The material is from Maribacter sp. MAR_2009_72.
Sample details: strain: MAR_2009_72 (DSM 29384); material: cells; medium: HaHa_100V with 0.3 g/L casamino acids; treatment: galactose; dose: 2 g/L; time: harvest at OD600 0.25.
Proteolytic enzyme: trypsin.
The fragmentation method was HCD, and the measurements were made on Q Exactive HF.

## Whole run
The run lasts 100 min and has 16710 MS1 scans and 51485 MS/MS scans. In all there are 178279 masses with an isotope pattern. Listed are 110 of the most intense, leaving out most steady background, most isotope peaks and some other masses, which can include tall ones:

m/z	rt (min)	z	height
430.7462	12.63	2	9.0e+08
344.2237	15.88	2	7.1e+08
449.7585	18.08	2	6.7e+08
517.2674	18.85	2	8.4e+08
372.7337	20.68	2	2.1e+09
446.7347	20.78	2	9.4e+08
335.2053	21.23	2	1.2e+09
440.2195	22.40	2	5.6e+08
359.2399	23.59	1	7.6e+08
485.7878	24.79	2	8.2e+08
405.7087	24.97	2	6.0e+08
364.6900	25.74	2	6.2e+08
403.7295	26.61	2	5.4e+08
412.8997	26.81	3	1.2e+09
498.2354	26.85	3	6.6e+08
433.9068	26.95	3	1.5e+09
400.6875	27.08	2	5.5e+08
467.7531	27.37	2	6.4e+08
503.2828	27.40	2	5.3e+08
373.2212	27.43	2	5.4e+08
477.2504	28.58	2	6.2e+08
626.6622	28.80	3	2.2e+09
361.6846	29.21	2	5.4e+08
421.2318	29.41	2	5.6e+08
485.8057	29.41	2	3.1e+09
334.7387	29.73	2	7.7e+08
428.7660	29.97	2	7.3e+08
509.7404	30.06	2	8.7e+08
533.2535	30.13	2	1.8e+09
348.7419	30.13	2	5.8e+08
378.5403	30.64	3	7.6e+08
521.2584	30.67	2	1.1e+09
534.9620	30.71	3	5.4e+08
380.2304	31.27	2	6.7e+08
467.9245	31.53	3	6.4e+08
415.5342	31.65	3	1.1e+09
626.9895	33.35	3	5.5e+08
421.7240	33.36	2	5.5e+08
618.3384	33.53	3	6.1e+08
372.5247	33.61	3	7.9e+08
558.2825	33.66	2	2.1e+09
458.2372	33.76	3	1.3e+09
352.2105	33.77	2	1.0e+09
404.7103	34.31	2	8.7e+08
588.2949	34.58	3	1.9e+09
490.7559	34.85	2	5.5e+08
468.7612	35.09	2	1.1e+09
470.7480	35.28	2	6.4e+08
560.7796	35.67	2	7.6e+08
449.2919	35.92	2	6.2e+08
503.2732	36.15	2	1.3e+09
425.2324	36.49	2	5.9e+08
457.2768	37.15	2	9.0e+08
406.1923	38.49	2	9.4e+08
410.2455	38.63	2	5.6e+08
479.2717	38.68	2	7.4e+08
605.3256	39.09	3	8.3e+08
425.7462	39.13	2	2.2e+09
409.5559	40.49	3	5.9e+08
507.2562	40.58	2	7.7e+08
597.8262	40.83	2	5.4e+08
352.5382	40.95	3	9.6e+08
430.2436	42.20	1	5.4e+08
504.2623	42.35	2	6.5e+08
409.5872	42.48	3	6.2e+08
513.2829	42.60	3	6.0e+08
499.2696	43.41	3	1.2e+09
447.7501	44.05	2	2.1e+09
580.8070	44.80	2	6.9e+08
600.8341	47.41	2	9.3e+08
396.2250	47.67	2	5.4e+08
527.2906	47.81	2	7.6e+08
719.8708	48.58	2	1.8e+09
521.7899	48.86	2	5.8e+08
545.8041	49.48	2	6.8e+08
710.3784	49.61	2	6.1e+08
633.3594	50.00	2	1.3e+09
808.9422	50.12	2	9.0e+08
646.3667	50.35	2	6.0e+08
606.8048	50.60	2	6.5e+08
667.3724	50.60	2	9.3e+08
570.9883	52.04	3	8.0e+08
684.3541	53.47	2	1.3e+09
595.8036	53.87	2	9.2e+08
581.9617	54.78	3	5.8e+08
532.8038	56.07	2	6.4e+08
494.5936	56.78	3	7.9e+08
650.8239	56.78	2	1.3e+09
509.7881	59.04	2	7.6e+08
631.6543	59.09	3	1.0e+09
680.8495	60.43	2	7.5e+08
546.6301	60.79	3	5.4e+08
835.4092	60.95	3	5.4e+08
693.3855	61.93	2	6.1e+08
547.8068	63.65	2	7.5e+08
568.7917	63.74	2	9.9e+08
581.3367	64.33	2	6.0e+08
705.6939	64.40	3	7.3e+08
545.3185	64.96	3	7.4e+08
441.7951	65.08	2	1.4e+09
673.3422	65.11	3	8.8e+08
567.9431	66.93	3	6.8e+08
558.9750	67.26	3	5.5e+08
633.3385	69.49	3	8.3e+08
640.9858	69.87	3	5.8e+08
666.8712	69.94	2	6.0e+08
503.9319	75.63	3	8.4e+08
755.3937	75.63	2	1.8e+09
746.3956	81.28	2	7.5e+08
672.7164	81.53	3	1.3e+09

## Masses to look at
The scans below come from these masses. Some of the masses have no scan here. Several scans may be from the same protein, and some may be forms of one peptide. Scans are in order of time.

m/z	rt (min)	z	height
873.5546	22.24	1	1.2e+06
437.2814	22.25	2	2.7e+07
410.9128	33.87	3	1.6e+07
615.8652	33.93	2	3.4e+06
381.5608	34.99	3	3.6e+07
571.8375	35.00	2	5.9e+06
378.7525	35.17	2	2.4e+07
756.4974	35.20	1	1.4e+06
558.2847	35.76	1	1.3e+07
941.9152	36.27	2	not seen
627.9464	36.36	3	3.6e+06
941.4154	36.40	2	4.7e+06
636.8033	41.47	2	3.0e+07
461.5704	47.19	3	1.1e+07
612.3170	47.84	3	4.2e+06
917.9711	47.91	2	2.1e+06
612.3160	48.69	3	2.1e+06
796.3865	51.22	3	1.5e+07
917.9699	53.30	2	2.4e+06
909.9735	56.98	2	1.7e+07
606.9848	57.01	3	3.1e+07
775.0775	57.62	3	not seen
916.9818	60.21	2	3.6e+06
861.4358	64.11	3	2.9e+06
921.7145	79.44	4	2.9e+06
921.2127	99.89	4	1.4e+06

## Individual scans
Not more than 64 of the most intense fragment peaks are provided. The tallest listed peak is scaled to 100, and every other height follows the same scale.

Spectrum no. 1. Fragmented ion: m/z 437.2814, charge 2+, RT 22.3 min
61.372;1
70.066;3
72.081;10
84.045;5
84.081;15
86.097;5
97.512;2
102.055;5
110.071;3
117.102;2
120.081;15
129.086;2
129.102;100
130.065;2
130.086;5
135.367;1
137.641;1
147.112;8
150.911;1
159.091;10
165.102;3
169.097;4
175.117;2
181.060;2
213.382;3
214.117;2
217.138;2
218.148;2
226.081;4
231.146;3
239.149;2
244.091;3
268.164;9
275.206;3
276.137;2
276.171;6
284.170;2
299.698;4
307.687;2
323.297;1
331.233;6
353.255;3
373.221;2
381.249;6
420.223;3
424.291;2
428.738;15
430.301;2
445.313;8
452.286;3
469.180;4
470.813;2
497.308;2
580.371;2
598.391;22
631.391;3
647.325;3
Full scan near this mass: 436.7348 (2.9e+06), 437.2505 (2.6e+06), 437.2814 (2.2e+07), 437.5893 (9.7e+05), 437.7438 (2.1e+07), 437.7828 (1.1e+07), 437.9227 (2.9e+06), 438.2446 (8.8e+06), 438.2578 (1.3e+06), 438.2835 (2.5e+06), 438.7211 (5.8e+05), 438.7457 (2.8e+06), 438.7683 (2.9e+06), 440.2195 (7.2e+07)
Top candidate: FKPAVLAK (almost certain)
Explained peaks:
| m/z | ion |
|---|---|
| 70.066 | Imm-P |
| 72.081 | Imm-V |
| 84.081 | Imm-K-NH3 |
| 86.097 | Imm-L/I |
| 120.081 | Imm-F |
| 129.102 | y1-H2O+ |
| 130.086 | y1-NH3+ |
| 147.112 | y1+ |
| 214.117 | b4-NH3++ |
| 218.148 | y2+ |
| 268.164 | int. PAV |
| 276.171 | b2+ |
| 299.698 | y6++ |
| 331.233 | y3+ |
| 373.221 | b3+ |
| 381.249 | int. PAVL |
| 430.301 | y4+ |
| 452.286 | int. PAVLA |
| 598.391 | y6+ |

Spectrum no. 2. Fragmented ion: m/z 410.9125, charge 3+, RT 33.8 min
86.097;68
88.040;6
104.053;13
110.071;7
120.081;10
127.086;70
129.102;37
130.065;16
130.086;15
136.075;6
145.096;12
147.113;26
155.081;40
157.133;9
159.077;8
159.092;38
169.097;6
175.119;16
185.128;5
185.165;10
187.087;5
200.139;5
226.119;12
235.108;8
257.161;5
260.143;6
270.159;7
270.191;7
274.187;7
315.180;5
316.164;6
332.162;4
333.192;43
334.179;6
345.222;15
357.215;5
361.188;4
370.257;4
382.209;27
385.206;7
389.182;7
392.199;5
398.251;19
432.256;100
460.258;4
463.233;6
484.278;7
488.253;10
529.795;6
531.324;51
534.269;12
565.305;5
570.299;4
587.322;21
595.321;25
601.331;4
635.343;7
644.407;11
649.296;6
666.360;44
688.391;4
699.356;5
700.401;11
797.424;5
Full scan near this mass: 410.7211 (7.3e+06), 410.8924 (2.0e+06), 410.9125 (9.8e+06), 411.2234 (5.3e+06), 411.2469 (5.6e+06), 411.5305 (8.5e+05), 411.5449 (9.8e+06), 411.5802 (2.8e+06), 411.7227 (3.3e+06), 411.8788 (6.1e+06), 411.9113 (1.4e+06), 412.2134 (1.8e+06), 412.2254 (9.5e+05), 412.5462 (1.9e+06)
Top candidate: MKEVVIVSAVR (almost certain)
Protein: acetyl-CoA C-acetyltransferase (SAMN05192545_0683, A0ABY0U4I1, Maribacter dokdonensis)
Explained peaks:
| m/z | ion |
|---|---|
| 86.097 | Imm-L/I |
| 104.053 | Imm-M |
| 175.119 | y1+ |
| 257.161 | y2-NH3+ |
| 260.143 | b2+ |
| 274.187 | y2+ |
| 345.222 | y3+ |
| 357.215 | int. KEV |
| 361.188 | a3+ |
| 389.182 | b3+ |
| 432.256 | y4+ |
| 460.258 | a4+ |
| 488.253 | b4+ |
| 531.324 | y5+ |
| 570.299 | b5-NH3+ |
| 587.322 | b5+ |
| 644.407 | y6+ |
| 700.401 | b6+ |
Probably mixed in: RLQWDAANMK (3+), giving y1+ 147.113, b2+ 270.191, y3+ 392.199, b3+ 398.251, y4+ 463.233, y5+ 534.269, y6+ 649.296, b5+ 699.356

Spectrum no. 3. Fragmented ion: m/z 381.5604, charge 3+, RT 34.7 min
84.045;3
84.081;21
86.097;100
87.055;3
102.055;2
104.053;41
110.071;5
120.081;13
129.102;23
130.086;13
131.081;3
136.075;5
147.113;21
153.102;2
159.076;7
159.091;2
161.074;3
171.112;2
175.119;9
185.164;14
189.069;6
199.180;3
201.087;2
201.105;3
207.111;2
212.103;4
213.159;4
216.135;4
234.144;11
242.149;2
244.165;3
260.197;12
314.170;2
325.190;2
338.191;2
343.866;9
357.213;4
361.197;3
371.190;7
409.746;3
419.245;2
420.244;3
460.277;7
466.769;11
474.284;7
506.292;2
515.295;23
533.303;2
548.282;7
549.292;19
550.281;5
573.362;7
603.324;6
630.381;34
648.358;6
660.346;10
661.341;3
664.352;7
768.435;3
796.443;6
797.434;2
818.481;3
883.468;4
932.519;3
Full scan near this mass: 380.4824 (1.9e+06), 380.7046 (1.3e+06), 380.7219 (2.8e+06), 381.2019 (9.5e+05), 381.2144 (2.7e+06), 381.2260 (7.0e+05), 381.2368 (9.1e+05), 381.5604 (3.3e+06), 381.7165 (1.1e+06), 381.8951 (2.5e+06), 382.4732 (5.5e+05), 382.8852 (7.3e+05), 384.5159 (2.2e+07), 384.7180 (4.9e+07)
Top candidate: IPNLRPAFSK (almost certain)
Protein: acetyl-CoA C-acetyltransferase (SAMN05192545_0683, A0ABY0U4I1, Maribacter dokdonensis)
Explained peaks:
| m/z | ion |
|---|---|
| 84.081 | Imm-K-NH3 |
| 86.097 | Imm-L/I |
| 87.055 | Imm-N |
| 120.081 | Imm-F |
| 129.102 | y1-H2O+ |
| 130.086 | y1-NH3+ |
| 147.113 | y1+ |
| 216.135 | y2-H2O+ |
| 234.144 | y2+ |
| 325.190 | b3+ |
| 343.866 | y9+++ |
| 409.746 | y7++ |
| 466.769 | y8++ |
| 506.292 | y9-H2O++ |
| 515.295 | y9++ |
| 818.481 | y7+ |
| 932.519 | y8+ |

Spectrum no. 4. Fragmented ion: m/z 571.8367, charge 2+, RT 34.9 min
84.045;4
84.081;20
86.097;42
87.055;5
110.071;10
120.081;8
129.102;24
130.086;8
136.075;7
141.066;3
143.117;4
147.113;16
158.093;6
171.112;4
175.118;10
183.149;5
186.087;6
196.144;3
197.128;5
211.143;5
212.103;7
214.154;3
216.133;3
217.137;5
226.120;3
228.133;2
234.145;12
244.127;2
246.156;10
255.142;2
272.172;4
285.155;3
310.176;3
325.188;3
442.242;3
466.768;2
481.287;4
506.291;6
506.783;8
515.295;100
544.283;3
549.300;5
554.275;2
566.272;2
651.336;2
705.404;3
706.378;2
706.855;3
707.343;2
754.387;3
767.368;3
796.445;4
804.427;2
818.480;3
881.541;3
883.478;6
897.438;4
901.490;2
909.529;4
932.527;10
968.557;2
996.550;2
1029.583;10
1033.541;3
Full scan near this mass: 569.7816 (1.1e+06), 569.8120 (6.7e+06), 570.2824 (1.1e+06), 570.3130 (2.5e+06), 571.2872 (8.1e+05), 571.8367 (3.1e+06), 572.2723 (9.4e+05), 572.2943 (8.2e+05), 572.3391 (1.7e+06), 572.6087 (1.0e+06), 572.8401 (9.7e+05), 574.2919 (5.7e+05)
The same neutral mass as scan 3, in a different charge state and at about the same time. Shared peaks include that scan's b3+, y1+, y2+, y7+, y8+, y8++ and y9++.
Top candidate: IPNLRPAFSK (almost certain)
Protein: acetyl-CoA C-acetyltransferase (SAMN05192545_0683, A0ABY0U4I1, Maribacter dokdonensis)
Explained peaks:
| m/z | ion |
|---|---|
| 84.081 | Imm-K-NH3 |
| 86.097 | Imm-L/I |
| 87.055 | Imm-N |
| 120.081 | Imm-F |
| 129.102 | y1-H2O+ |
| 130.086 | y1-NH3+ |
| 147.113 | y1+ |
| 183.149 | a2+ |
| 211.143 | b2+ |
| 212.103 | int. PN |
| 216.133 | y2-H2O+ |
| 228.133 | int. NL |
| 234.145 | y2+ |
| 325.188 | b3+ |
| 466.768 | y8++ |
| 481.287 | int. PNLR |
| 506.291 | y9-H2O++ |
| 506.783 | y9-NH3++ |
| 515.295 | y9++ |
| 549.300 | y5+ |
| 705.404 | y6+ |
| 818.480 | y7+ |
| 909.529 | b8+ |
| 932.527 | y8+ |
| 996.550 | b9+ |
| 1029.583 | y9+ |

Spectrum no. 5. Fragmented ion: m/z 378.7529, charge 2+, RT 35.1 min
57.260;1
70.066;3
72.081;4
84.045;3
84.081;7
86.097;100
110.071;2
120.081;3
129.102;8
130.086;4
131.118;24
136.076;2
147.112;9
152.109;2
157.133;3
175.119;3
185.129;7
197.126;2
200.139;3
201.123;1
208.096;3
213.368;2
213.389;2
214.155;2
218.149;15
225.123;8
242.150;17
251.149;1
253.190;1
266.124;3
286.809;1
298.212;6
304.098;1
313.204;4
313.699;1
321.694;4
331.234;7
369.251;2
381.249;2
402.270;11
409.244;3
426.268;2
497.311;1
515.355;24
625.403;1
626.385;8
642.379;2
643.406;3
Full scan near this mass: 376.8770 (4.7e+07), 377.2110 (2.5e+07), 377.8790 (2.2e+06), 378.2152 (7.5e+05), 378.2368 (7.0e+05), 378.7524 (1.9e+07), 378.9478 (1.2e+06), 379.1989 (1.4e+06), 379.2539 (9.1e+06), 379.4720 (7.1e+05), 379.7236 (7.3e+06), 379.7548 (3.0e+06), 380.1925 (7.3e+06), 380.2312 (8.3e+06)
Top candidate: LQIALAK (highly likely); LQLALAK (less likely)
Protein: Sigma-70 family RNA polymerase sigma factor (V1I91_03585, A0ABU7IQG7, Maribacter cobaltidurans)
Explained peaks (top candidate):
| m/z | ion |
|---|---|
| 84.045 | Imm-Q-NH3 |
| 84.081 | Imm-K-NH3 |
| 86.097 | Imm-L/I |
| 129.102 | y1-H2O+ |
| 130.086 | y1-NH3+ |
| 147.112 | y1+ |
| 157.133 | int. IA-CO |
| 185.129 | int. IA |
| 200.139 | y2-H2O+ |
| 201.123 | y2-NH3+ |
| 214.155 | a2+ |
| 218.149 | y2+ |
| 225.123 | b2-NH3+ |
| 242.150 | b2+ |
| 298.212 | int. IAL |
| 313.699 | y6-NH3++ |
| 331.234 | y3+ |
| 369.251 | int. IALA |
| 402.270 | y4+ |
| 409.244 | b4-NH3+ |
| 426.268 | b4+ |
| 515.355 | y5+ |
| 626.385 | y6-NH3+ |
| 643.406 | y6+ |

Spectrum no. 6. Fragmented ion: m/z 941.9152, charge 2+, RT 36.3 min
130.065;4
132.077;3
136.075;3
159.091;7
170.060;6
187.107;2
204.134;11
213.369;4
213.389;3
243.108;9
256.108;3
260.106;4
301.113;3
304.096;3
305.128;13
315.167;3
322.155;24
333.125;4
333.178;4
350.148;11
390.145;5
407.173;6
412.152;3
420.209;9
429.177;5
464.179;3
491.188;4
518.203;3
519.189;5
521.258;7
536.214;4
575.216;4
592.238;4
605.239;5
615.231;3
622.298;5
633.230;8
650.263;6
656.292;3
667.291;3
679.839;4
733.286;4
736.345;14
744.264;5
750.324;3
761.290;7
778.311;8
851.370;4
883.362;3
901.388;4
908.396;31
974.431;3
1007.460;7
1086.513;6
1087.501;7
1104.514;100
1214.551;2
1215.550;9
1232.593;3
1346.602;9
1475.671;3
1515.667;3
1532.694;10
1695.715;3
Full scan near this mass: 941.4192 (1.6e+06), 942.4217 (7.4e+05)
Top candidate: WYGENQPVGDNTTSEGK picked at isotope +1 (almost certain)
Explained peaks:
| m/z | ion |
|---|---|
| 136.075 | Imm-Y |
| 159.091 | Imm-W |
| 187.107 | y2-NH3+ |
| 204.134 | y2+ |
| 243.108 | int. NQ |
| 301.113 | int. GEN |
| 315.167 | y3-H2O+ |
| 322.155 | a2+ |
| 333.178 | y3+ |
| 350.148 | b2+ |
| 407.173 | b3+ |
| 420.209 | y4+ |
| 464.179 | int. YGEN |
| 518.203 | b4-H2O+ |
| 521.258 | y5+ |
| 536.214 | b4+ |
| 622.298 | y6+ |
| 633.230 | b5-NH3+ |
| 650.263 | b5+ |
| 736.345 | y7+ |
| 761.290 | b6-NH3+ |
| 778.311 | b6+ |
| 851.370 | y8+ |
| 908.396 | y9+ |
| 974.431 | b8+ |
| 1007.460 | y10+ |
| 1086.513 | y11-H2O+ |
| 1087.501 | y11-NH3+ |
| 1104.514 | y11+ |
| 1214.551 | y12-H2O+ |
| 1215.550 | y12-NH3+ |
| 1232.593 | y12+ |
| 1346.602 | y13+ |
| 1475.671 | y14+ |
| 1515.667 | y15-NH3+ |
| 1532.694 | y15+ |
| 1695.715 | y16+ |

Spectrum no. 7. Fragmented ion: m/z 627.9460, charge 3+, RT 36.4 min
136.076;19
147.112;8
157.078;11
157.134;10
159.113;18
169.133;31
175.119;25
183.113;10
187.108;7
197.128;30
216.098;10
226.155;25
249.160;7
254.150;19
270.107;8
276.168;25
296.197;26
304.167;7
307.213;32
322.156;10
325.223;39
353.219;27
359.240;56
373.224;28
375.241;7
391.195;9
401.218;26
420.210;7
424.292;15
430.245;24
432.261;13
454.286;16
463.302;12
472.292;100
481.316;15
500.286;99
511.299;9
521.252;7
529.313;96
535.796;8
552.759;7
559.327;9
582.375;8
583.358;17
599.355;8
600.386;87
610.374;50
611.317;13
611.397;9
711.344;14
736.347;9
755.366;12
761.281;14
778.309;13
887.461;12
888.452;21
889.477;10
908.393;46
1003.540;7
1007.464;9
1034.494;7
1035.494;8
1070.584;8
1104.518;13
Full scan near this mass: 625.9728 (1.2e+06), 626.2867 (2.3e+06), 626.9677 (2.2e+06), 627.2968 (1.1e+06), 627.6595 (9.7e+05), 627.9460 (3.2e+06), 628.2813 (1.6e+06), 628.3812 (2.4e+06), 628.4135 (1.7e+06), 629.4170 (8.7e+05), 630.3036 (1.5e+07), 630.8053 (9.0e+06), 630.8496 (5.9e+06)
Top candidate: WYGENQPVGDNTTSEGK (highly likely)
Explained peaks:
| m/z | ion |
|---|---|
| 136.076 | Imm-Y |
| 147.112 | y1+ |
| 187.108 | y2-NH3+ |
| 322.156 | a2+ |
| 420.210 | y4+ |
| 521.252 | y5+ |
| 552.759 | y11++ |
| 736.347 | y7+ |
| 761.281 | b6-NH3+ |
| 778.309 | b6+ |
| 908.393 | y9+ |
| 1007.464 | y10+ |
| 1104.518 | y11+ |

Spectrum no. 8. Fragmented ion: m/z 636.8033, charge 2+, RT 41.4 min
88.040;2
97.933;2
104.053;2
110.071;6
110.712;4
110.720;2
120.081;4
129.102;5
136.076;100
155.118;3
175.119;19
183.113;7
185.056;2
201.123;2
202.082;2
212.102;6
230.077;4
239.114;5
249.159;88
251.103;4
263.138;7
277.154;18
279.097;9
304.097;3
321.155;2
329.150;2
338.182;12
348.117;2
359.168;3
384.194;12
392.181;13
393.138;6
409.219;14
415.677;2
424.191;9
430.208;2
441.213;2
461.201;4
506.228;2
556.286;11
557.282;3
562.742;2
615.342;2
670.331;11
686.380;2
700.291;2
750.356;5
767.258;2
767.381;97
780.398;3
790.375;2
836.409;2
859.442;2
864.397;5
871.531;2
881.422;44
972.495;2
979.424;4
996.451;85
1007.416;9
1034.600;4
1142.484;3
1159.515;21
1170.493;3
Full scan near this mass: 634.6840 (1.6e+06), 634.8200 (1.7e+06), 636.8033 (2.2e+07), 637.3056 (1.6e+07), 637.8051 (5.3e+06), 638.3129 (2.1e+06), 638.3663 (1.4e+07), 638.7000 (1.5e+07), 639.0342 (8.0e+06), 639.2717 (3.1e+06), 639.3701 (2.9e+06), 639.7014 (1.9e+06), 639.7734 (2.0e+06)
Top candidate: IYDNPNFAYR (almost certain)
Explained peaks:
| m/z | ion |
|---|---|
| 88.040 | Imm-D |
| 120.081 | Imm-F |
| 136.076 | Imm-Y |
| 175.119 | y1+ |
| 202.082 | int. DN-CO |
| 212.102 | int. NP |
| 230.077 | int. DN |
| 249.159 | a2+ |
| 251.103 | int. YD-CO |
| 277.154 | b2+ |
| 279.097 | int. YD |
| 321.155 | y2-NH3+ |
| 338.182 | y2+ |
| 359.168 | int. PNF |
| 384.194 | y6++ |
| 392.181 | b3+ |
| 393.138 | int. YDN |
| 409.219 | y3+ |
| 430.208 | int. PNFA |
| 441.213 | y7++ |
| 506.228 | b4+ |
| 556.286 | y4+ |
| 670.331 | y5+ |
| 700.291 | b6-NH3+ |
| 750.356 | y6-NH3+ |
| 767.381 | y6+ |
| 881.422 | y7+ |
| 979.424 | y8-NH3+ |
| 996.451 | y8+ |
| 1142.484 | y9-NH3+ |
| 1159.515 | y9+ |

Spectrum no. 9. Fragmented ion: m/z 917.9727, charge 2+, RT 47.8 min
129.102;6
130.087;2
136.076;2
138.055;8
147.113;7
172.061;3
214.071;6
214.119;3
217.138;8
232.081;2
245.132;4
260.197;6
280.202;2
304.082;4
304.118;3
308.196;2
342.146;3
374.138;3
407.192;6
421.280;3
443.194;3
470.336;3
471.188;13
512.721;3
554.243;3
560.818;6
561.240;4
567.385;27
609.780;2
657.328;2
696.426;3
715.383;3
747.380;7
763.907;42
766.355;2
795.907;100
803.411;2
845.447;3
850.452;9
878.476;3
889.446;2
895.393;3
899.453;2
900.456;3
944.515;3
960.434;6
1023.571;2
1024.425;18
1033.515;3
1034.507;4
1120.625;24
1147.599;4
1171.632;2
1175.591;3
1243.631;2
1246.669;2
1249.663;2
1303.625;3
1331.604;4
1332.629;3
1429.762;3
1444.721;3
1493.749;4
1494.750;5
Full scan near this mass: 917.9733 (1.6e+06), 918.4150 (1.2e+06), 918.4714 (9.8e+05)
Top candidate: MLPPM[Oxidation]EPPTEEPPIIK (almost certain)
Explained peaks:
| m/z | ion |
|---|---|
| 129.102 | y1-H2O+ |
| 130.087 | y1-NH3+ |
| 147.113 | y1+ |
| 217.138 | a2+ |
| 245.132 | b2+ |
| 260.197 | y2+ |
| 308.196 | int. LPP |
| 342.146 | int. PPM[Oxidation] |
| 374.138 | int. PM[Oxidation]E |
| 421.280 | int. PPII |
| 470.336 | y4+ |
| 471.188 | int. PPM[Oxidation]E |
| 554.243 | int. PPTEE |
| 560.818 | y10++ |
| 567.385 | y5+ |
| 696.426 | y6+ |
| 715.383 | y13-CH4SO++ |
| 747.380 | y13++ |
| 763.907 | y14-CH4SO++ |
| 795.907 | y14++ |
| 1023.571 | y9+ |
| 1120.625 | y10+ |
| 1249.663 | y11+ |
| 1429.762 | y13-CH4SO+ |
| 1493.749 | y13+ |
| 1494.750 | y13+ iso1 |

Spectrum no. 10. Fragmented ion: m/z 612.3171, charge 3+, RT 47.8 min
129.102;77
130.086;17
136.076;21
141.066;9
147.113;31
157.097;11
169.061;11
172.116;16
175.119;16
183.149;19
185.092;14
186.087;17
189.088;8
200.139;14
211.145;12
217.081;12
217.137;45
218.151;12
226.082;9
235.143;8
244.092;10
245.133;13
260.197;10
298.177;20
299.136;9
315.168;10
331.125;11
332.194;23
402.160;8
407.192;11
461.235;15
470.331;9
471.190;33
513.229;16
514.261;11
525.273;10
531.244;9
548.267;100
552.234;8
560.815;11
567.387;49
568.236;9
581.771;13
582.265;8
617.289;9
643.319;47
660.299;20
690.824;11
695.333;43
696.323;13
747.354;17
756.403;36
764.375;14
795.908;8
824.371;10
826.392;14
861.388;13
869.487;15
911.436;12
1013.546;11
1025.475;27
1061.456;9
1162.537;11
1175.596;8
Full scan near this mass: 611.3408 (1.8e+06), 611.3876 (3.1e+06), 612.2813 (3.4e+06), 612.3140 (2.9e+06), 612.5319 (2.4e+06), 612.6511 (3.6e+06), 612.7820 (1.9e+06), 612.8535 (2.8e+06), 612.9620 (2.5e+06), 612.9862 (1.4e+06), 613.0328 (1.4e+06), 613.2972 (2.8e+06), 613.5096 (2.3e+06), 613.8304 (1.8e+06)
Same neutral mass as scan 9, at another charge and at about the same time. Recurring here: that scan's b2+, y1+, y2+, y4+, y5+, y10++ and y14++.
Top candidate: MLPPM[Oxidation]EPPTEEPPIIK (highly likely)
Explained peaks:
| m/z | ion |
|---|---|
| 129.102 | y1-H2O+ |
| 130.086 | y1-NH3+ |
| 147.113 | y1+ |
| 217.137 | a2+ |
| 245.133 | b2+ |
| 260.197 | y2+ |
| 470.331 | y4+ |
| 560.815 | y10++ |
| 567.387 | y5+ |
| 795.908 | y14++ |

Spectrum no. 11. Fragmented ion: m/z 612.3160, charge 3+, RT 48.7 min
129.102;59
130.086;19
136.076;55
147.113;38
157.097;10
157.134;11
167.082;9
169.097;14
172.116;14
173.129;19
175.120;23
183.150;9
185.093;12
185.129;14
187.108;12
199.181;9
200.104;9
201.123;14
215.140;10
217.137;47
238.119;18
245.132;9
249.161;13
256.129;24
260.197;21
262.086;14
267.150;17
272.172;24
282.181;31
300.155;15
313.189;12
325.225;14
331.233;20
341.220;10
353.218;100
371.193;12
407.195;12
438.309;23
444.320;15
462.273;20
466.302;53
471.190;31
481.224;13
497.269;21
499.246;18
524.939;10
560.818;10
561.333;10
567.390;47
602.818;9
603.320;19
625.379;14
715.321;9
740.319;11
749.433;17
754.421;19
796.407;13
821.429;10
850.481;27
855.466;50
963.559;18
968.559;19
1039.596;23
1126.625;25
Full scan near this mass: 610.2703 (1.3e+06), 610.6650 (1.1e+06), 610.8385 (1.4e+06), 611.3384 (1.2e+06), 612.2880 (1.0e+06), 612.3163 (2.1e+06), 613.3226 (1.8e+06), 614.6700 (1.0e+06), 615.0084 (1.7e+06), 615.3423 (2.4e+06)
Same precursor as scan 10. Shared peaks include that scan's b2+, y1+, y2+, y5+ and y10++.
Top candidate: MLPPM[Oxidation]EPPTEEPPIIK (highly likely)
Explained peaks:
| m/z | ion |
|---|---|
| 129.102 | y1-H2O+ |
| 130.086 | y1-NH3+ |
| 147.113 | y1+ |
| 217.137 | a2+ |
| 245.132 | b2+ |
| 260.197 | y2+ |
| 560.818 | y10++ |
| 567.390 | y5+ |
| 715.321 | b6+ |

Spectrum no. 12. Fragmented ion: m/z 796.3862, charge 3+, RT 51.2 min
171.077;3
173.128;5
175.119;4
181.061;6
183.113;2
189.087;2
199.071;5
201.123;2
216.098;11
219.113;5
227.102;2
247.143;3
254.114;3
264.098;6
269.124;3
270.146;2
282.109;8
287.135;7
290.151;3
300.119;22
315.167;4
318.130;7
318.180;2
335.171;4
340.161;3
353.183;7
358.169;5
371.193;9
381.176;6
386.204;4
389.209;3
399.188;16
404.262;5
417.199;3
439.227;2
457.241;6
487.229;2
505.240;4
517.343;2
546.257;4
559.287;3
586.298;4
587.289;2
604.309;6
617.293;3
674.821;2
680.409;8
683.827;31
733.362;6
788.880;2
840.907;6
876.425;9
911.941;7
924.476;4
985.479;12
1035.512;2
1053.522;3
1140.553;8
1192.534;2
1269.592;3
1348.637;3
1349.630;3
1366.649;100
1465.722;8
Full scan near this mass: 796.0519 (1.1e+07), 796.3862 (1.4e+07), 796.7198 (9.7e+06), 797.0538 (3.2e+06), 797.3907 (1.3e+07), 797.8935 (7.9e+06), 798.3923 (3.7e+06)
Top candidate: ESTVFAASQVPESEEDYITKR picked at isotope +1 (almost certain)
Explained peaks:
| m/z | ion |
|---|---|
| 173.128 | int. TV-CO |
| 175.119 | y1+ |
| 183.113 | int. TV-H2O |
| 189.087 | a2+ |
| 199.071 | b2-H2O+ |
| 201.123 | int. TV |
| 216.098 | int. SQ |
| 219.113 | int. FA |
| 227.102 | int. PE |
| 247.143 | int. VF |
| 269.124 | int. ASQ-H2O |
| 287.135 | int. ASQ |
| 290.151 | int. FAA |
| 300.119 | b3-H2O+ |
| 315.167 | int. SQV |
| 318.130 | b3+ |
| 318.180 | int. VFA |
| 358.169 | int. AASQ |
| 386.204 | int. ASQV |
| 399.188 | b4-H2O+ |
| 404.262 | y3+ |
| 417.199 | b4+ |
| 517.343 | y4+ |
| 546.257 | b5-H2O+ |
| 617.293 | b6-H2O+ |
| 674.821 | y11-H2O++ |
| 680.409 | y5+ |
| 683.827 | y11++ |
| 733.362 | y12++ |
| 788.880 | y13-NH3++ |
| 840.907 | y14++ |
| 876.425 | y15++ |
| 911.941 | y16++ |
| 924.476 | y7+ |
| 985.479 | y17++ |
| 1035.512 | y8-H2O+ |
| 1053.522 | y8+ |
| 1140.553 | y9+ |
| 1269.592 | y10+ |
| 1348.637 | y11-H2O+ |
| 1349.630 | y11-NH3+ |
| 1366.649 | y11+ |
| 1465.722 | y12+ |

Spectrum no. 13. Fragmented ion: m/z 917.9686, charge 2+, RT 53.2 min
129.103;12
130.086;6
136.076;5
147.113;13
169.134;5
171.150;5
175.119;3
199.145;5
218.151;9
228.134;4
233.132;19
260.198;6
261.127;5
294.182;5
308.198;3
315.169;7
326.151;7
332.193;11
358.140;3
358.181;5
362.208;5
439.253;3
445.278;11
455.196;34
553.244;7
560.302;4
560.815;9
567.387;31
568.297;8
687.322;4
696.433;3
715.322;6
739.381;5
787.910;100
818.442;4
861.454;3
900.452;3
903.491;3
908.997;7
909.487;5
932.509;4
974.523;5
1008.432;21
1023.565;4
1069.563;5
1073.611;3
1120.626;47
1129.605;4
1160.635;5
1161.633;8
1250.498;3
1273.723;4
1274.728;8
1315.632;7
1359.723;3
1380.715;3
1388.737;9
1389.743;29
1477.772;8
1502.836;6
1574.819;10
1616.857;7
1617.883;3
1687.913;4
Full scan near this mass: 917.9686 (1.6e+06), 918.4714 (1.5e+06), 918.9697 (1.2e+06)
The same neutral mass as scan 11, in a different charge state, but 5 min later. A modification may sit on another residue here, which would move the fragments between the two sites. Shared peaks include that scan's b6+, y1+, y2+, y5+ and y10++.
Top candidate: M[Oxidation]LPPMEPPTEEPPIIK (almost certain)
Explained peaks:
| m/z | ion |
|---|---|
| 129.103 | y1-H2O+ |
| 130.086 | y1-NH3+ |
| 147.113 | y1+ |
| 233.132 | a2+ |
| 260.198 | y2+ |
| 261.127 | b2+ |
| 294.182 | b3-CH4SO+ |
| 308.198 | int. LPP |
| 326.151 | int. PPM |
| 358.181 | b3+ |
| 455.196 | int. PPME |
| 560.815 | y10++ |
| 567.387 | y5+ |
| 687.322 | a6+ |
| 696.433 | y6+ |
| 715.322 | b6+ |
| 739.381 | y13++ |
| 787.910 | y14++ |
| 909.487 | y8-NH3+ |
| 1023.565 | y9+ |
| 1120.626 | y10+ |
| 1380.715 | y12+ |
| 1477.772 | y13+ |
| 1574.819 | y14+ |
| 1687.913 | y15+ |

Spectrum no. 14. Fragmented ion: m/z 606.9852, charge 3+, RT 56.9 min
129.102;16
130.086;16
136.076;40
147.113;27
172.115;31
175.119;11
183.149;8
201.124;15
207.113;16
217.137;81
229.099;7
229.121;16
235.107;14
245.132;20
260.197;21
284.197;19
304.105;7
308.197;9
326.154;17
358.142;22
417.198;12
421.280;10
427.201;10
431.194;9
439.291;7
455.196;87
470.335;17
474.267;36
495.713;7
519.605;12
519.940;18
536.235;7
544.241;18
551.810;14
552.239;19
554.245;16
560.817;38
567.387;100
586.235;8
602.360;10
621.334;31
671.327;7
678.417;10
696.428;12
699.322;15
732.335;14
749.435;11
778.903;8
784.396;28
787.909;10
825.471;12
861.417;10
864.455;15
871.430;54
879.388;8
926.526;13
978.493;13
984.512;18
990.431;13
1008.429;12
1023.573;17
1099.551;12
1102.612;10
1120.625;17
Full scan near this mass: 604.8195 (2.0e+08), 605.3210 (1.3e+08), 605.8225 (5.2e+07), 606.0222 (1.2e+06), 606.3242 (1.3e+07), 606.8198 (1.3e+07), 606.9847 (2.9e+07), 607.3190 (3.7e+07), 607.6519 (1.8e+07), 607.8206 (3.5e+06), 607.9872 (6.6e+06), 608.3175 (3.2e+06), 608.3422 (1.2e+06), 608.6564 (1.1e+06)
Relative to scan 13, this peptide measures about 15.99 Da lighter. The peaks in common include that scan's y1+, y2+, y5+, y6+, y9+, y10+, y10++ and y14++. Shifted by that mass: scan 13's b2+ to 245.132, b6+ to 699.322.
Top candidate: MLPPMEPPTEEPPIIK (almost certain)
Explained peaks:
| m/z | ion |
|---|---|
| 129.102 | y1-H2O+ |
| 130.086 | y1-NH3+ |
| 147.113 | y1+ |
| 217.137 | a2+ |
| 245.132 | b2+ |
| 260.197 | y2+ |
| 284.197 | y5++ |
| 308.197 | int. LPP |
| 326.154 | int. PPM |
| 358.142 | int. PME |
| 421.280 | int. PPII |
| 455.196 | int. PPME |
| 470.335 | y4+ |
| 551.810 | y10-H2O++ |
| 554.245 | int. PPTEE |
| 560.817 | y10++ |
| 567.387 | y5+ |
| 671.327 | a6+ |
| 678.417 | y6-H2O+ |
| 696.428 | y6+ |
| 699.322 | b6+ |
| 778.903 | y14-H2O++ |
| 787.909 | y14++ |
| 825.471 | y7+ |
| 926.526 | y8+ |
| 1023.573 | y9+ |
| 1102.612 | y10-H2O+ |
| 1120.625 | y10+ |

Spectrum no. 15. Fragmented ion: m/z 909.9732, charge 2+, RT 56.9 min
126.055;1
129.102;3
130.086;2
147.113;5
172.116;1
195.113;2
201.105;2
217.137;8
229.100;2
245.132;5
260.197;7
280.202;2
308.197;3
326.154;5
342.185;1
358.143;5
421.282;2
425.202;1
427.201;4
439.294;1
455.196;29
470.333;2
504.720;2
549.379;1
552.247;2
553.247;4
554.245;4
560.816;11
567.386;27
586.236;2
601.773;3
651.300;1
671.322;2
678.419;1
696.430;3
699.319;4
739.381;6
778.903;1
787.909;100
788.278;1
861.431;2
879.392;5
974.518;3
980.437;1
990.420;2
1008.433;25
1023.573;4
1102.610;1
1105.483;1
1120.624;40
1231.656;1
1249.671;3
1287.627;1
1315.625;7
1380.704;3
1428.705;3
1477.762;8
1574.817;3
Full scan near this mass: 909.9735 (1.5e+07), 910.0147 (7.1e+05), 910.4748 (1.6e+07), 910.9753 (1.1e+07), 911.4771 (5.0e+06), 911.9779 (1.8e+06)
Same neutral mass as scan 14, in a different charge state and at about the same time. Shared peaks include scan 14's y2+, y4+, y5+, y6+, y9+, y10+, y10++ and y14++.
Top candidate: MLPPMEPPTEEPPIIK (almost certain)
Explained peaks:
| m/z | ion |
|---|---|
| 129.102 | y1-H2O+ |
| 130.086 | y1-NH3+ |
| 147.113 | y1+ |
| 195.113 | int. PP |
| 201.105 | int. PM-CO |
| 217.137 | a2+ |
| 229.100 | int. PM |
| 245.132 | b2+ |
| 260.197 | y2+ |
| 308.197 | int. LPP |
| 326.154 | int. PPM |
| 342.185 | b3+ |
| 358.143 | int. PME |
| 421.282 | int. PPII |
| 425.202 | int. EPPT |
| 455.196 | int. PPME |
| 470.333 | y4+ |
| 552.247 | int. PPMEP |
| 554.245 | int. PPTEE |
| 560.816 | y10++ |
| 567.386 | y5+ |
| 651.300 | int. PPTEEP |
| 671.322 | a6+ |
| 678.419 | y6-H2O+ |
| 696.430 | y6+ |
| 699.319 | b6+ |
| 739.381 | y13++ |
| 778.903 | y14-H2O++ |
| 787.909 | y14++ |
| 1023.573 | y9+ |
| 1102.610 | y10-H2O+ |
| 1120.624 | y10+ |
| 1231.656 | y11-H2O+ |
| 1249.671 | y11+ |
| 1380.704 | y12+ |
| 1477.762 | y13+ |
| 1574.817 | y14+ |

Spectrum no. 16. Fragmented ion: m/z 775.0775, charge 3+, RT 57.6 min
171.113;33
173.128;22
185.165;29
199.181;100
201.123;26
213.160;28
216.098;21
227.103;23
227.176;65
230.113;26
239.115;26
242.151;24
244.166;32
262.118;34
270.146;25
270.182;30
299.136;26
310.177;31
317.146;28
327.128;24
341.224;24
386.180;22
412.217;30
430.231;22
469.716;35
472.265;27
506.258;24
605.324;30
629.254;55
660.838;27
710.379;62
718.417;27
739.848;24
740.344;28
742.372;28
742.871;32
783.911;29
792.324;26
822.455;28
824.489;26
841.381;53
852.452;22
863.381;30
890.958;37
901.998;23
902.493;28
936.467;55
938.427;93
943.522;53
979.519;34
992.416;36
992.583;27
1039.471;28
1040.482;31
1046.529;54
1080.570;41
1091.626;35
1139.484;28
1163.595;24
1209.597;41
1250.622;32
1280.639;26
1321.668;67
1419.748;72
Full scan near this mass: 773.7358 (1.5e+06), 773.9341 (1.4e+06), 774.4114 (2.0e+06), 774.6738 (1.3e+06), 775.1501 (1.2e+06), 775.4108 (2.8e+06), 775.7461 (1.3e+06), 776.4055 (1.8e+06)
Top candidate: unknown

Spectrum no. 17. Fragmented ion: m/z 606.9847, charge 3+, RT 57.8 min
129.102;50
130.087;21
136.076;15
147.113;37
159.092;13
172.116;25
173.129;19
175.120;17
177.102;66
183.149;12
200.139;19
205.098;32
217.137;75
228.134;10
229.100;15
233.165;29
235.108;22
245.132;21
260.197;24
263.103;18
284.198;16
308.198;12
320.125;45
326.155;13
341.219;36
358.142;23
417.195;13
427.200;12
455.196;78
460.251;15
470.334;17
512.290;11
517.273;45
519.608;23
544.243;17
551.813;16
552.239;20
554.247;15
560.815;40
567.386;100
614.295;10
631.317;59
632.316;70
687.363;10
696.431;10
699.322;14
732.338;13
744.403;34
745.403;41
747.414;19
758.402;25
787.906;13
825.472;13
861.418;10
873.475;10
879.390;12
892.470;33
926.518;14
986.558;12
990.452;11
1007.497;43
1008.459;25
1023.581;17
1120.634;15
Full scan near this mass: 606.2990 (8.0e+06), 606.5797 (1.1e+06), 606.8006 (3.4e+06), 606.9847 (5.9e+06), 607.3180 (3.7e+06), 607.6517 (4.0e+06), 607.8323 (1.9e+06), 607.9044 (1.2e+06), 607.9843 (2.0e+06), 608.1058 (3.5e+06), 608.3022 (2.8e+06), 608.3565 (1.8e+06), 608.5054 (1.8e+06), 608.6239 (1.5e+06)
The same neutral mass as scan 15, at another charge. The peaks in common include that scan's y2+, y4+, y5+, y6+, y9+, y10+, y10++ and y14++.
Top candidate: MLPPMEPPTEEPPIIK (almost certain)
Explained peaks:
| m/z | ion |
|---|---|
| 129.102 | y1-H2O+ |
| 130.087 | y1-NH3+ |
| 147.113 | y1+ |
| 217.137 | a2+ |
| 245.132 | b2+ |
| 260.197 | y2+ |
| 284.198 | y5++ |
| 308.198 | int. LPP |
| 326.155 | int. PPM |
| 358.142 | int. PME |
| 455.196 | int. PPME |
| 470.334 | y4+ |
| 512.290 | y9++ |
| 551.813 | y10-H2O++ |
| 554.247 | int. PPTEE |
| 560.815 | y10++ |
| 567.386 | y5+ |
| 696.431 | y6+ |
| 699.322 | b6+ |
| 787.906 | y14++ |
| 825.472 | y7+ |
| 926.518 | y8+ |
| 1023.581 | y9+ |
| 1120.634 | y10+ |
Probably mixed in: GFDFLNGPSTR (2+), giving y1+ 175.120, b2+ 205.098, b3+ 320.125, y4+ 460.251, y5+ 517.273, y6+ 631.317, y7+ 744.403

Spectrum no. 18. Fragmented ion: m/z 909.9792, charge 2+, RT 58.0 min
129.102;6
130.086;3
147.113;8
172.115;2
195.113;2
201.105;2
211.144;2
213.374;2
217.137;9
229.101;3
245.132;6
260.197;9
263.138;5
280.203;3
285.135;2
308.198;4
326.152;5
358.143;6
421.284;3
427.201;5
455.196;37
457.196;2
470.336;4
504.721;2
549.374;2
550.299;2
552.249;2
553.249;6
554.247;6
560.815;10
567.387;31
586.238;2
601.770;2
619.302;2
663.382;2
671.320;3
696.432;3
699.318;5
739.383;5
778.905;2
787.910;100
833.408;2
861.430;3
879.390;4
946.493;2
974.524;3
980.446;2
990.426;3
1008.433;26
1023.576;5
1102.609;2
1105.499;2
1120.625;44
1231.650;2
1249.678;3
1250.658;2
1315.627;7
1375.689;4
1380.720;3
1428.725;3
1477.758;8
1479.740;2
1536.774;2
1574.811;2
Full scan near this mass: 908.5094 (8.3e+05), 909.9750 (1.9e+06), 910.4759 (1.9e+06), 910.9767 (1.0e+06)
Same neutral mass as scan 14, at another charge. Recurring here: scan 14's y2+, y4+, y5+, y6+, y9+, y10+, y10++ and y14++.
Top candidate: MLPPMEPPTEEPPIIK (highly likely)
Explained peaks:
| m/z | ion |
|---|---|
| 129.102 | y1-H2O+ |
| 130.086 | y1-NH3+ |
| 147.113 | y1+ |
| 195.113 | int. PP |
| 201.105 | int. PM-CO |
| 211.144 | int. LP |
| 217.137 | a2+ |
| 229.101 | int. PM |
| 245.132 | b2+ |
| 260.197 | y2+ |
| 308.198 | int. LPP |
| 326.152 | int. PPM |
| 358.143 | int. PME |
| 421.284 | int. PPII |
| 455.196 | int. PPME |
| 457.196 | int. PTEE |
| 470.336 | y4+ |
| 552.249 | int. PPMEP |
| 554.247 | int. PPTEE |
| 560.815 | y10++ |
| 567.387 | y5+ |
| 696.432 | y6+ |
| 699.318 | b6+ |
| 739.383 | y13++ |
| 778.905 | y14-H2O++ |
| 787.910 | y14++ |
| 1023.576 | y9+ |
| 1102.609 | y10-H2O+ |
| 1105.499 | b10-H2O+ |
| 1120.625 | y10+ |
| 1231.650 | y11-H2O+ |
| 1249.678 | y11+ |
| 1380.720 | y12+ |
| 1477.758 | y13+ |
| 1574.811 | y14+ |

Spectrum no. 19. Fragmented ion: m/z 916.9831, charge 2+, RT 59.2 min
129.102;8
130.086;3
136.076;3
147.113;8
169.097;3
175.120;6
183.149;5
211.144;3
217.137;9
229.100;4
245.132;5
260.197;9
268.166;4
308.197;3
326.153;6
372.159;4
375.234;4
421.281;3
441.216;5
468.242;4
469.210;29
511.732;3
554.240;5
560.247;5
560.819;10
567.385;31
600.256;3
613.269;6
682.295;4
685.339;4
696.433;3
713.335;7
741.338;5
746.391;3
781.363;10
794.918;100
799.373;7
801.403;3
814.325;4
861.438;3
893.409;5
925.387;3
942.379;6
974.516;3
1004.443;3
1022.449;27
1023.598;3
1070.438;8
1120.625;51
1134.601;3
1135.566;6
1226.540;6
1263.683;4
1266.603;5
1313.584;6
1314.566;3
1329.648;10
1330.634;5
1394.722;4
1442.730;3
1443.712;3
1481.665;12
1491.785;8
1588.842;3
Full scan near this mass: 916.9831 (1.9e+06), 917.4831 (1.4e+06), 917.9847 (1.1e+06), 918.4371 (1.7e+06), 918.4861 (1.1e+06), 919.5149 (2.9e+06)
Compared with scan 18, the neutral mass is about 14.01 Da heavier. Shared peaks include scan 18's b2+, y1+, y2+, y5+, y6+, y10+ and y10++. Shifted by that mass, divided by the ion's charge: that scan's b6+ to 713.335, y11+ to 1263.683, y12+ to 1394.722, y13+ to 1491.785, y13++ to 746.391.
Top candidate: MLPPME[Methyl]PPTEEPPIIK (highly likely)
Explained peaks:
| m/z | ion |
|---|---|
| 129.102 | y1-H2O+ |
| 130.086 | y1-NH3+ |
| 147.113 | y1+ |
| 183.149 | int. LP-CO |
| 211.144 | int. LP |
| 217.137 | a2+ |
| 229.100 | int. PM |
| 245.132 | b2+ |
| 260.197 | y2+ |
| 308.197 | int. LPP |
| 326.153 | int. PPM |
| 372.159 | int. PME[Methyl] |
| 421.281 | int. PPII |
| 469.210 | int. PPME[Methyl] |
| 560.819 | y10++ |
| 567.385 | y5+ |
| 685.339 | a6+ |
| 696.433 | y6+ |
| 713.335 | b6+ |
| 746.391 | y13++ |
| 794.918 | y14++ |
| 1120.625 | y10+ |
| 1263.683 | y11+ |
| 1394.722 | y12+ |
| 1491.785 | y13+ |
| 1588.842 | y14+ |

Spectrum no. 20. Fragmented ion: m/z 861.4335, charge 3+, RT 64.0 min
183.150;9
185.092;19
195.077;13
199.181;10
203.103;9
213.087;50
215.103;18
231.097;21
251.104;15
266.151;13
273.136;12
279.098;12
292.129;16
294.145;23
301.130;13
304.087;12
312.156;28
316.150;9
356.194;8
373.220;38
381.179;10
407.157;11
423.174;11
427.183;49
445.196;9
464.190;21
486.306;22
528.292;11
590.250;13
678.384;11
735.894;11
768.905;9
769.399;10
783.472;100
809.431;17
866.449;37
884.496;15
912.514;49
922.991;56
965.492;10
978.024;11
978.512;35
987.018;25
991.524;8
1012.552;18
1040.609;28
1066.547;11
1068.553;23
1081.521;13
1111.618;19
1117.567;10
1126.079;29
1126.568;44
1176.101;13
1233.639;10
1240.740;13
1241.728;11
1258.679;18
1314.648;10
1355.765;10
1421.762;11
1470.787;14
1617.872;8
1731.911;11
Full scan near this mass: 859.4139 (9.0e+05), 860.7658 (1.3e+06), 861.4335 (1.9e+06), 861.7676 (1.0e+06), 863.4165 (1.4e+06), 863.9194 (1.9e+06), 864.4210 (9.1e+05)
Top candidate: unknown
Several fragments fit a peptide of similar m/z: ETVDYQLNFDDSLKEPTVLPTR (3+), giving b2+ 231.097, y3+ 373.220, b4+ 445.196, y4+ 486.306, y7+ 783.472, y8+ 912.514, y9+ 1040.609, y13+ 1470.787

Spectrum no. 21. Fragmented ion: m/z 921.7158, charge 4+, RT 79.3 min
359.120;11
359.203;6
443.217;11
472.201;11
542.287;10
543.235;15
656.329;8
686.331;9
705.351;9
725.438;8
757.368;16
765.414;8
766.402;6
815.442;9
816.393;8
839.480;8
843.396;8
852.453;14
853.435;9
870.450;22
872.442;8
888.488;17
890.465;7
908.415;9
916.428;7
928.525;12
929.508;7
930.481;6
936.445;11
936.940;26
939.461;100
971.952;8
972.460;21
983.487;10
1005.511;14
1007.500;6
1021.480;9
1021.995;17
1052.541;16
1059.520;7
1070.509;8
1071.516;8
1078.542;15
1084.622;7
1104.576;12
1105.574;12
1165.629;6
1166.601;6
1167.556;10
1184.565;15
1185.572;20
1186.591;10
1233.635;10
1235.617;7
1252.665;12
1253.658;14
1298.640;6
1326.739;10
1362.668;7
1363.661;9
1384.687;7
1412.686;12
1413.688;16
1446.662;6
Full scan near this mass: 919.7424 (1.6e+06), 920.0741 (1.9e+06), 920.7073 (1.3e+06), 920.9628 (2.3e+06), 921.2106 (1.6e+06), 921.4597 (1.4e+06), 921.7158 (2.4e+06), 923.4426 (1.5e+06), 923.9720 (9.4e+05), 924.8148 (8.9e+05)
Top candidate: AVMQGAQAIALGDADIVVAGGM[Oxidation]ENMSLIPHYVHMR picked at isotope +2 (about even); AVMQGAQAIALGDADIVVAGGMENM[Oxidation]SLIPHYVHMR picked at isotope +2 (less likely); AVMQGAQAIALGDADIVVAGGM[Oxidation]EN[Deamidated]MSLIPHYVHMR picked at isotope +1 (less likely)
Protein: acetyl-CoA C-acetyltransferase (SAMN05192545_0683, A0ABY0U4I1, Maribacter dokdonensis)
Explained peaks (top candidate):
| m/z | ion |
|---|---|
| 359.120 | int. GDAD |
| 443.217 | y3+ |
| 542.287 | y4+ |
| 686.331 | b7+ |
| 705.351 | y5+ |
| 757.368 | b8+ |
| 870.450 | b9+ |
| 939.461 | y7+ |
| 1052.541 | y8+ |
| 1070.509 | y19-NH3++ |
| 1165.629 | y9+ |
| 1184.565 | y21-NH3++ |
| 1252.665 | y10+ |
| 1253.658 | y10+ iso1 |
| 1384.687 | a15+ |
| 1412.686 | b15+ |
| 1413.688 | b15+ iso1 |

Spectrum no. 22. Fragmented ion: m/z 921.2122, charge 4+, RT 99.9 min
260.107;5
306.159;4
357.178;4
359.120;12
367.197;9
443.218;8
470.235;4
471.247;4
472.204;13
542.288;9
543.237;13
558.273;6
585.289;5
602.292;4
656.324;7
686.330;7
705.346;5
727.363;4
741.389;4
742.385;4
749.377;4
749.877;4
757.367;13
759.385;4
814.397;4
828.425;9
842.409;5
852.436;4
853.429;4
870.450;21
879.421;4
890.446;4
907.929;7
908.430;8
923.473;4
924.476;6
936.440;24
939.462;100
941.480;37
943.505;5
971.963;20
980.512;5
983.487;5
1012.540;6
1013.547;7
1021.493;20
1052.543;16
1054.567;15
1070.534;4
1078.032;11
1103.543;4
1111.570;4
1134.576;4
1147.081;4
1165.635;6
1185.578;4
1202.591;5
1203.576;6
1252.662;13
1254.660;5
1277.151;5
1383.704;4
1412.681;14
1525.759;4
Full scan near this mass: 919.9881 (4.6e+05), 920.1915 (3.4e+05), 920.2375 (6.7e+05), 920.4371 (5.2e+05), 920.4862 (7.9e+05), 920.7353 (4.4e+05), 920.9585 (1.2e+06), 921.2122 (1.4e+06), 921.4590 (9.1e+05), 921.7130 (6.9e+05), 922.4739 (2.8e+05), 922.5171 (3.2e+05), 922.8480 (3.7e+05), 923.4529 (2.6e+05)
Top candidate: AVMQGAQAIALGDADIVVAGGM[Oxidation]ENMSLIPHYVHMR (highly likely)
Protein: acetyl-CoA C-acetyltransferase (SAMN05192545_0683, A0ABY0U4I1, Maribacter dokdonensis)
Explained peaks:
| m/z | ion |
|---|---|
| 260.107 | int. MQ |
| 306.159 | y2+ |
| 357.178 | int. ALGD |
| 359.120 | int. GDAD |
| 443.218 | y3+ |
| 470.235 | y7++ |
| 542.288 | y4+ |
| 558.273 | b6+ |
| 686.330 | b7+ |
| 705.346 | y5+ |
| 749.377 | y12++ |
| 749.877 | y12++ iso1 |
| 757.367 | b8+ |
| 842.409 | y6+ |
| 852.436 | b9-H2O+ |
| 853.429 | b9-NH3+ |
| 870.450 | b9+ |
| 923.473 | b10-H2O+ |
| 939.462 | y7+ |
| 941.480 | b10+ |
| 1052.543 | y8+ |
| 1054.567 | b11+ |
| 1165.635 | y9+ |
| 1252.662 | y10+ |
| 1383.704 | y11+ |
| 1412.681 | b15+ |
| 1525.759 | b16+ |

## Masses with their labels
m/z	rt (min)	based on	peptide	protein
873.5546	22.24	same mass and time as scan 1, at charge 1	FKPAVLAK	-
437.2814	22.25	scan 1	FKPAVLAK	-
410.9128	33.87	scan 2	MKEVVIVSAVR	acetyl-CoA C-acetyltransferase (A0ABY0U4I1)
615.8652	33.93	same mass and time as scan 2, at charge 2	MKEVVIVSAVR	acetyl-CoA C-acetyltransferase (A0ABY0U4I1)
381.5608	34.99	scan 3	IPNLRPAFSK	acetyl-CoA C-acetyltransferase (A0ABY0U4I1)
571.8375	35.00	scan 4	IPNLRPAFSK	acetyl-CoA C-acetyltransferase (A0ABY0U4I1)
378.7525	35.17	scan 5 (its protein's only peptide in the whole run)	LQIALAK	Sigma-70 family RNA polymerase sigma factor (A0ABU7IQG7) (rests on one peptide)
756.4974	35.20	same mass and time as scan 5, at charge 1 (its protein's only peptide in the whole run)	LQIALAK	Sigma-70 family RNA polymerase sigma factor (A0ABU7IQG7) (rests on one peptide)
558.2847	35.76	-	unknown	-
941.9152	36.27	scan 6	WYGENQPVGDNTTSEGK picked at isotope +1	-
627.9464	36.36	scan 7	WYGENQPVGDNTTSEGK	-
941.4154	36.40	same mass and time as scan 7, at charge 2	WYGENQPVGDNTTSEGK	-
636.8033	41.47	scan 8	IYDNPNFAYR	-
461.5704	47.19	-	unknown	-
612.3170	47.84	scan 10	MLPPM[Oxidation]EPPTEEPPIIK	-
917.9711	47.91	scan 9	MLPPM[Oxidation]EPPTEEPPIIK	-
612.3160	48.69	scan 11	MLPPM[Oxidation]EPPTEEPPIIK	-
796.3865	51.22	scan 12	ESTVFAASQVPESEEDYITKR picked at isotope +1	-
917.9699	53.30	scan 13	M[Oxidation]LPPMEPPTEEPPIIK	-
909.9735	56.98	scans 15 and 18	MLPPMEPPTEEPPIIK	-
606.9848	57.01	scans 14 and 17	MLPPMEPPTEEPPIIK	-
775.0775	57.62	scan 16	unknown	-
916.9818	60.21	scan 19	MLPPME[Methyl]PPTEEPPIIK	-
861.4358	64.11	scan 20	unknown	-
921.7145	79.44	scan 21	AVMQGAQAIALGDADIVVAGGM[Oxidation]ENMSLIPHYVHMR picked at isotope +2 (modification uncertain)	acetyl-CoA C-acetyltransferase (A0ABY0U4I1)
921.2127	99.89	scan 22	AVMQGAQAIALGDADIVVAGGM[Oxidation]ENMSLIPHYVHMR	acetyl-CoA C-acetyltransferase (A0ABY0U4I1)

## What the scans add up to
- Scans 2, 3, 4, 21 and 22: 3 peptides of acetyl-CoA C-acetyltransferase (SAMN05192545_0683, A0ABY0U4I1, Maribacter dokdonensis). These scans cover residues 1-11, 94-128 and 227-236 of its 391 residues.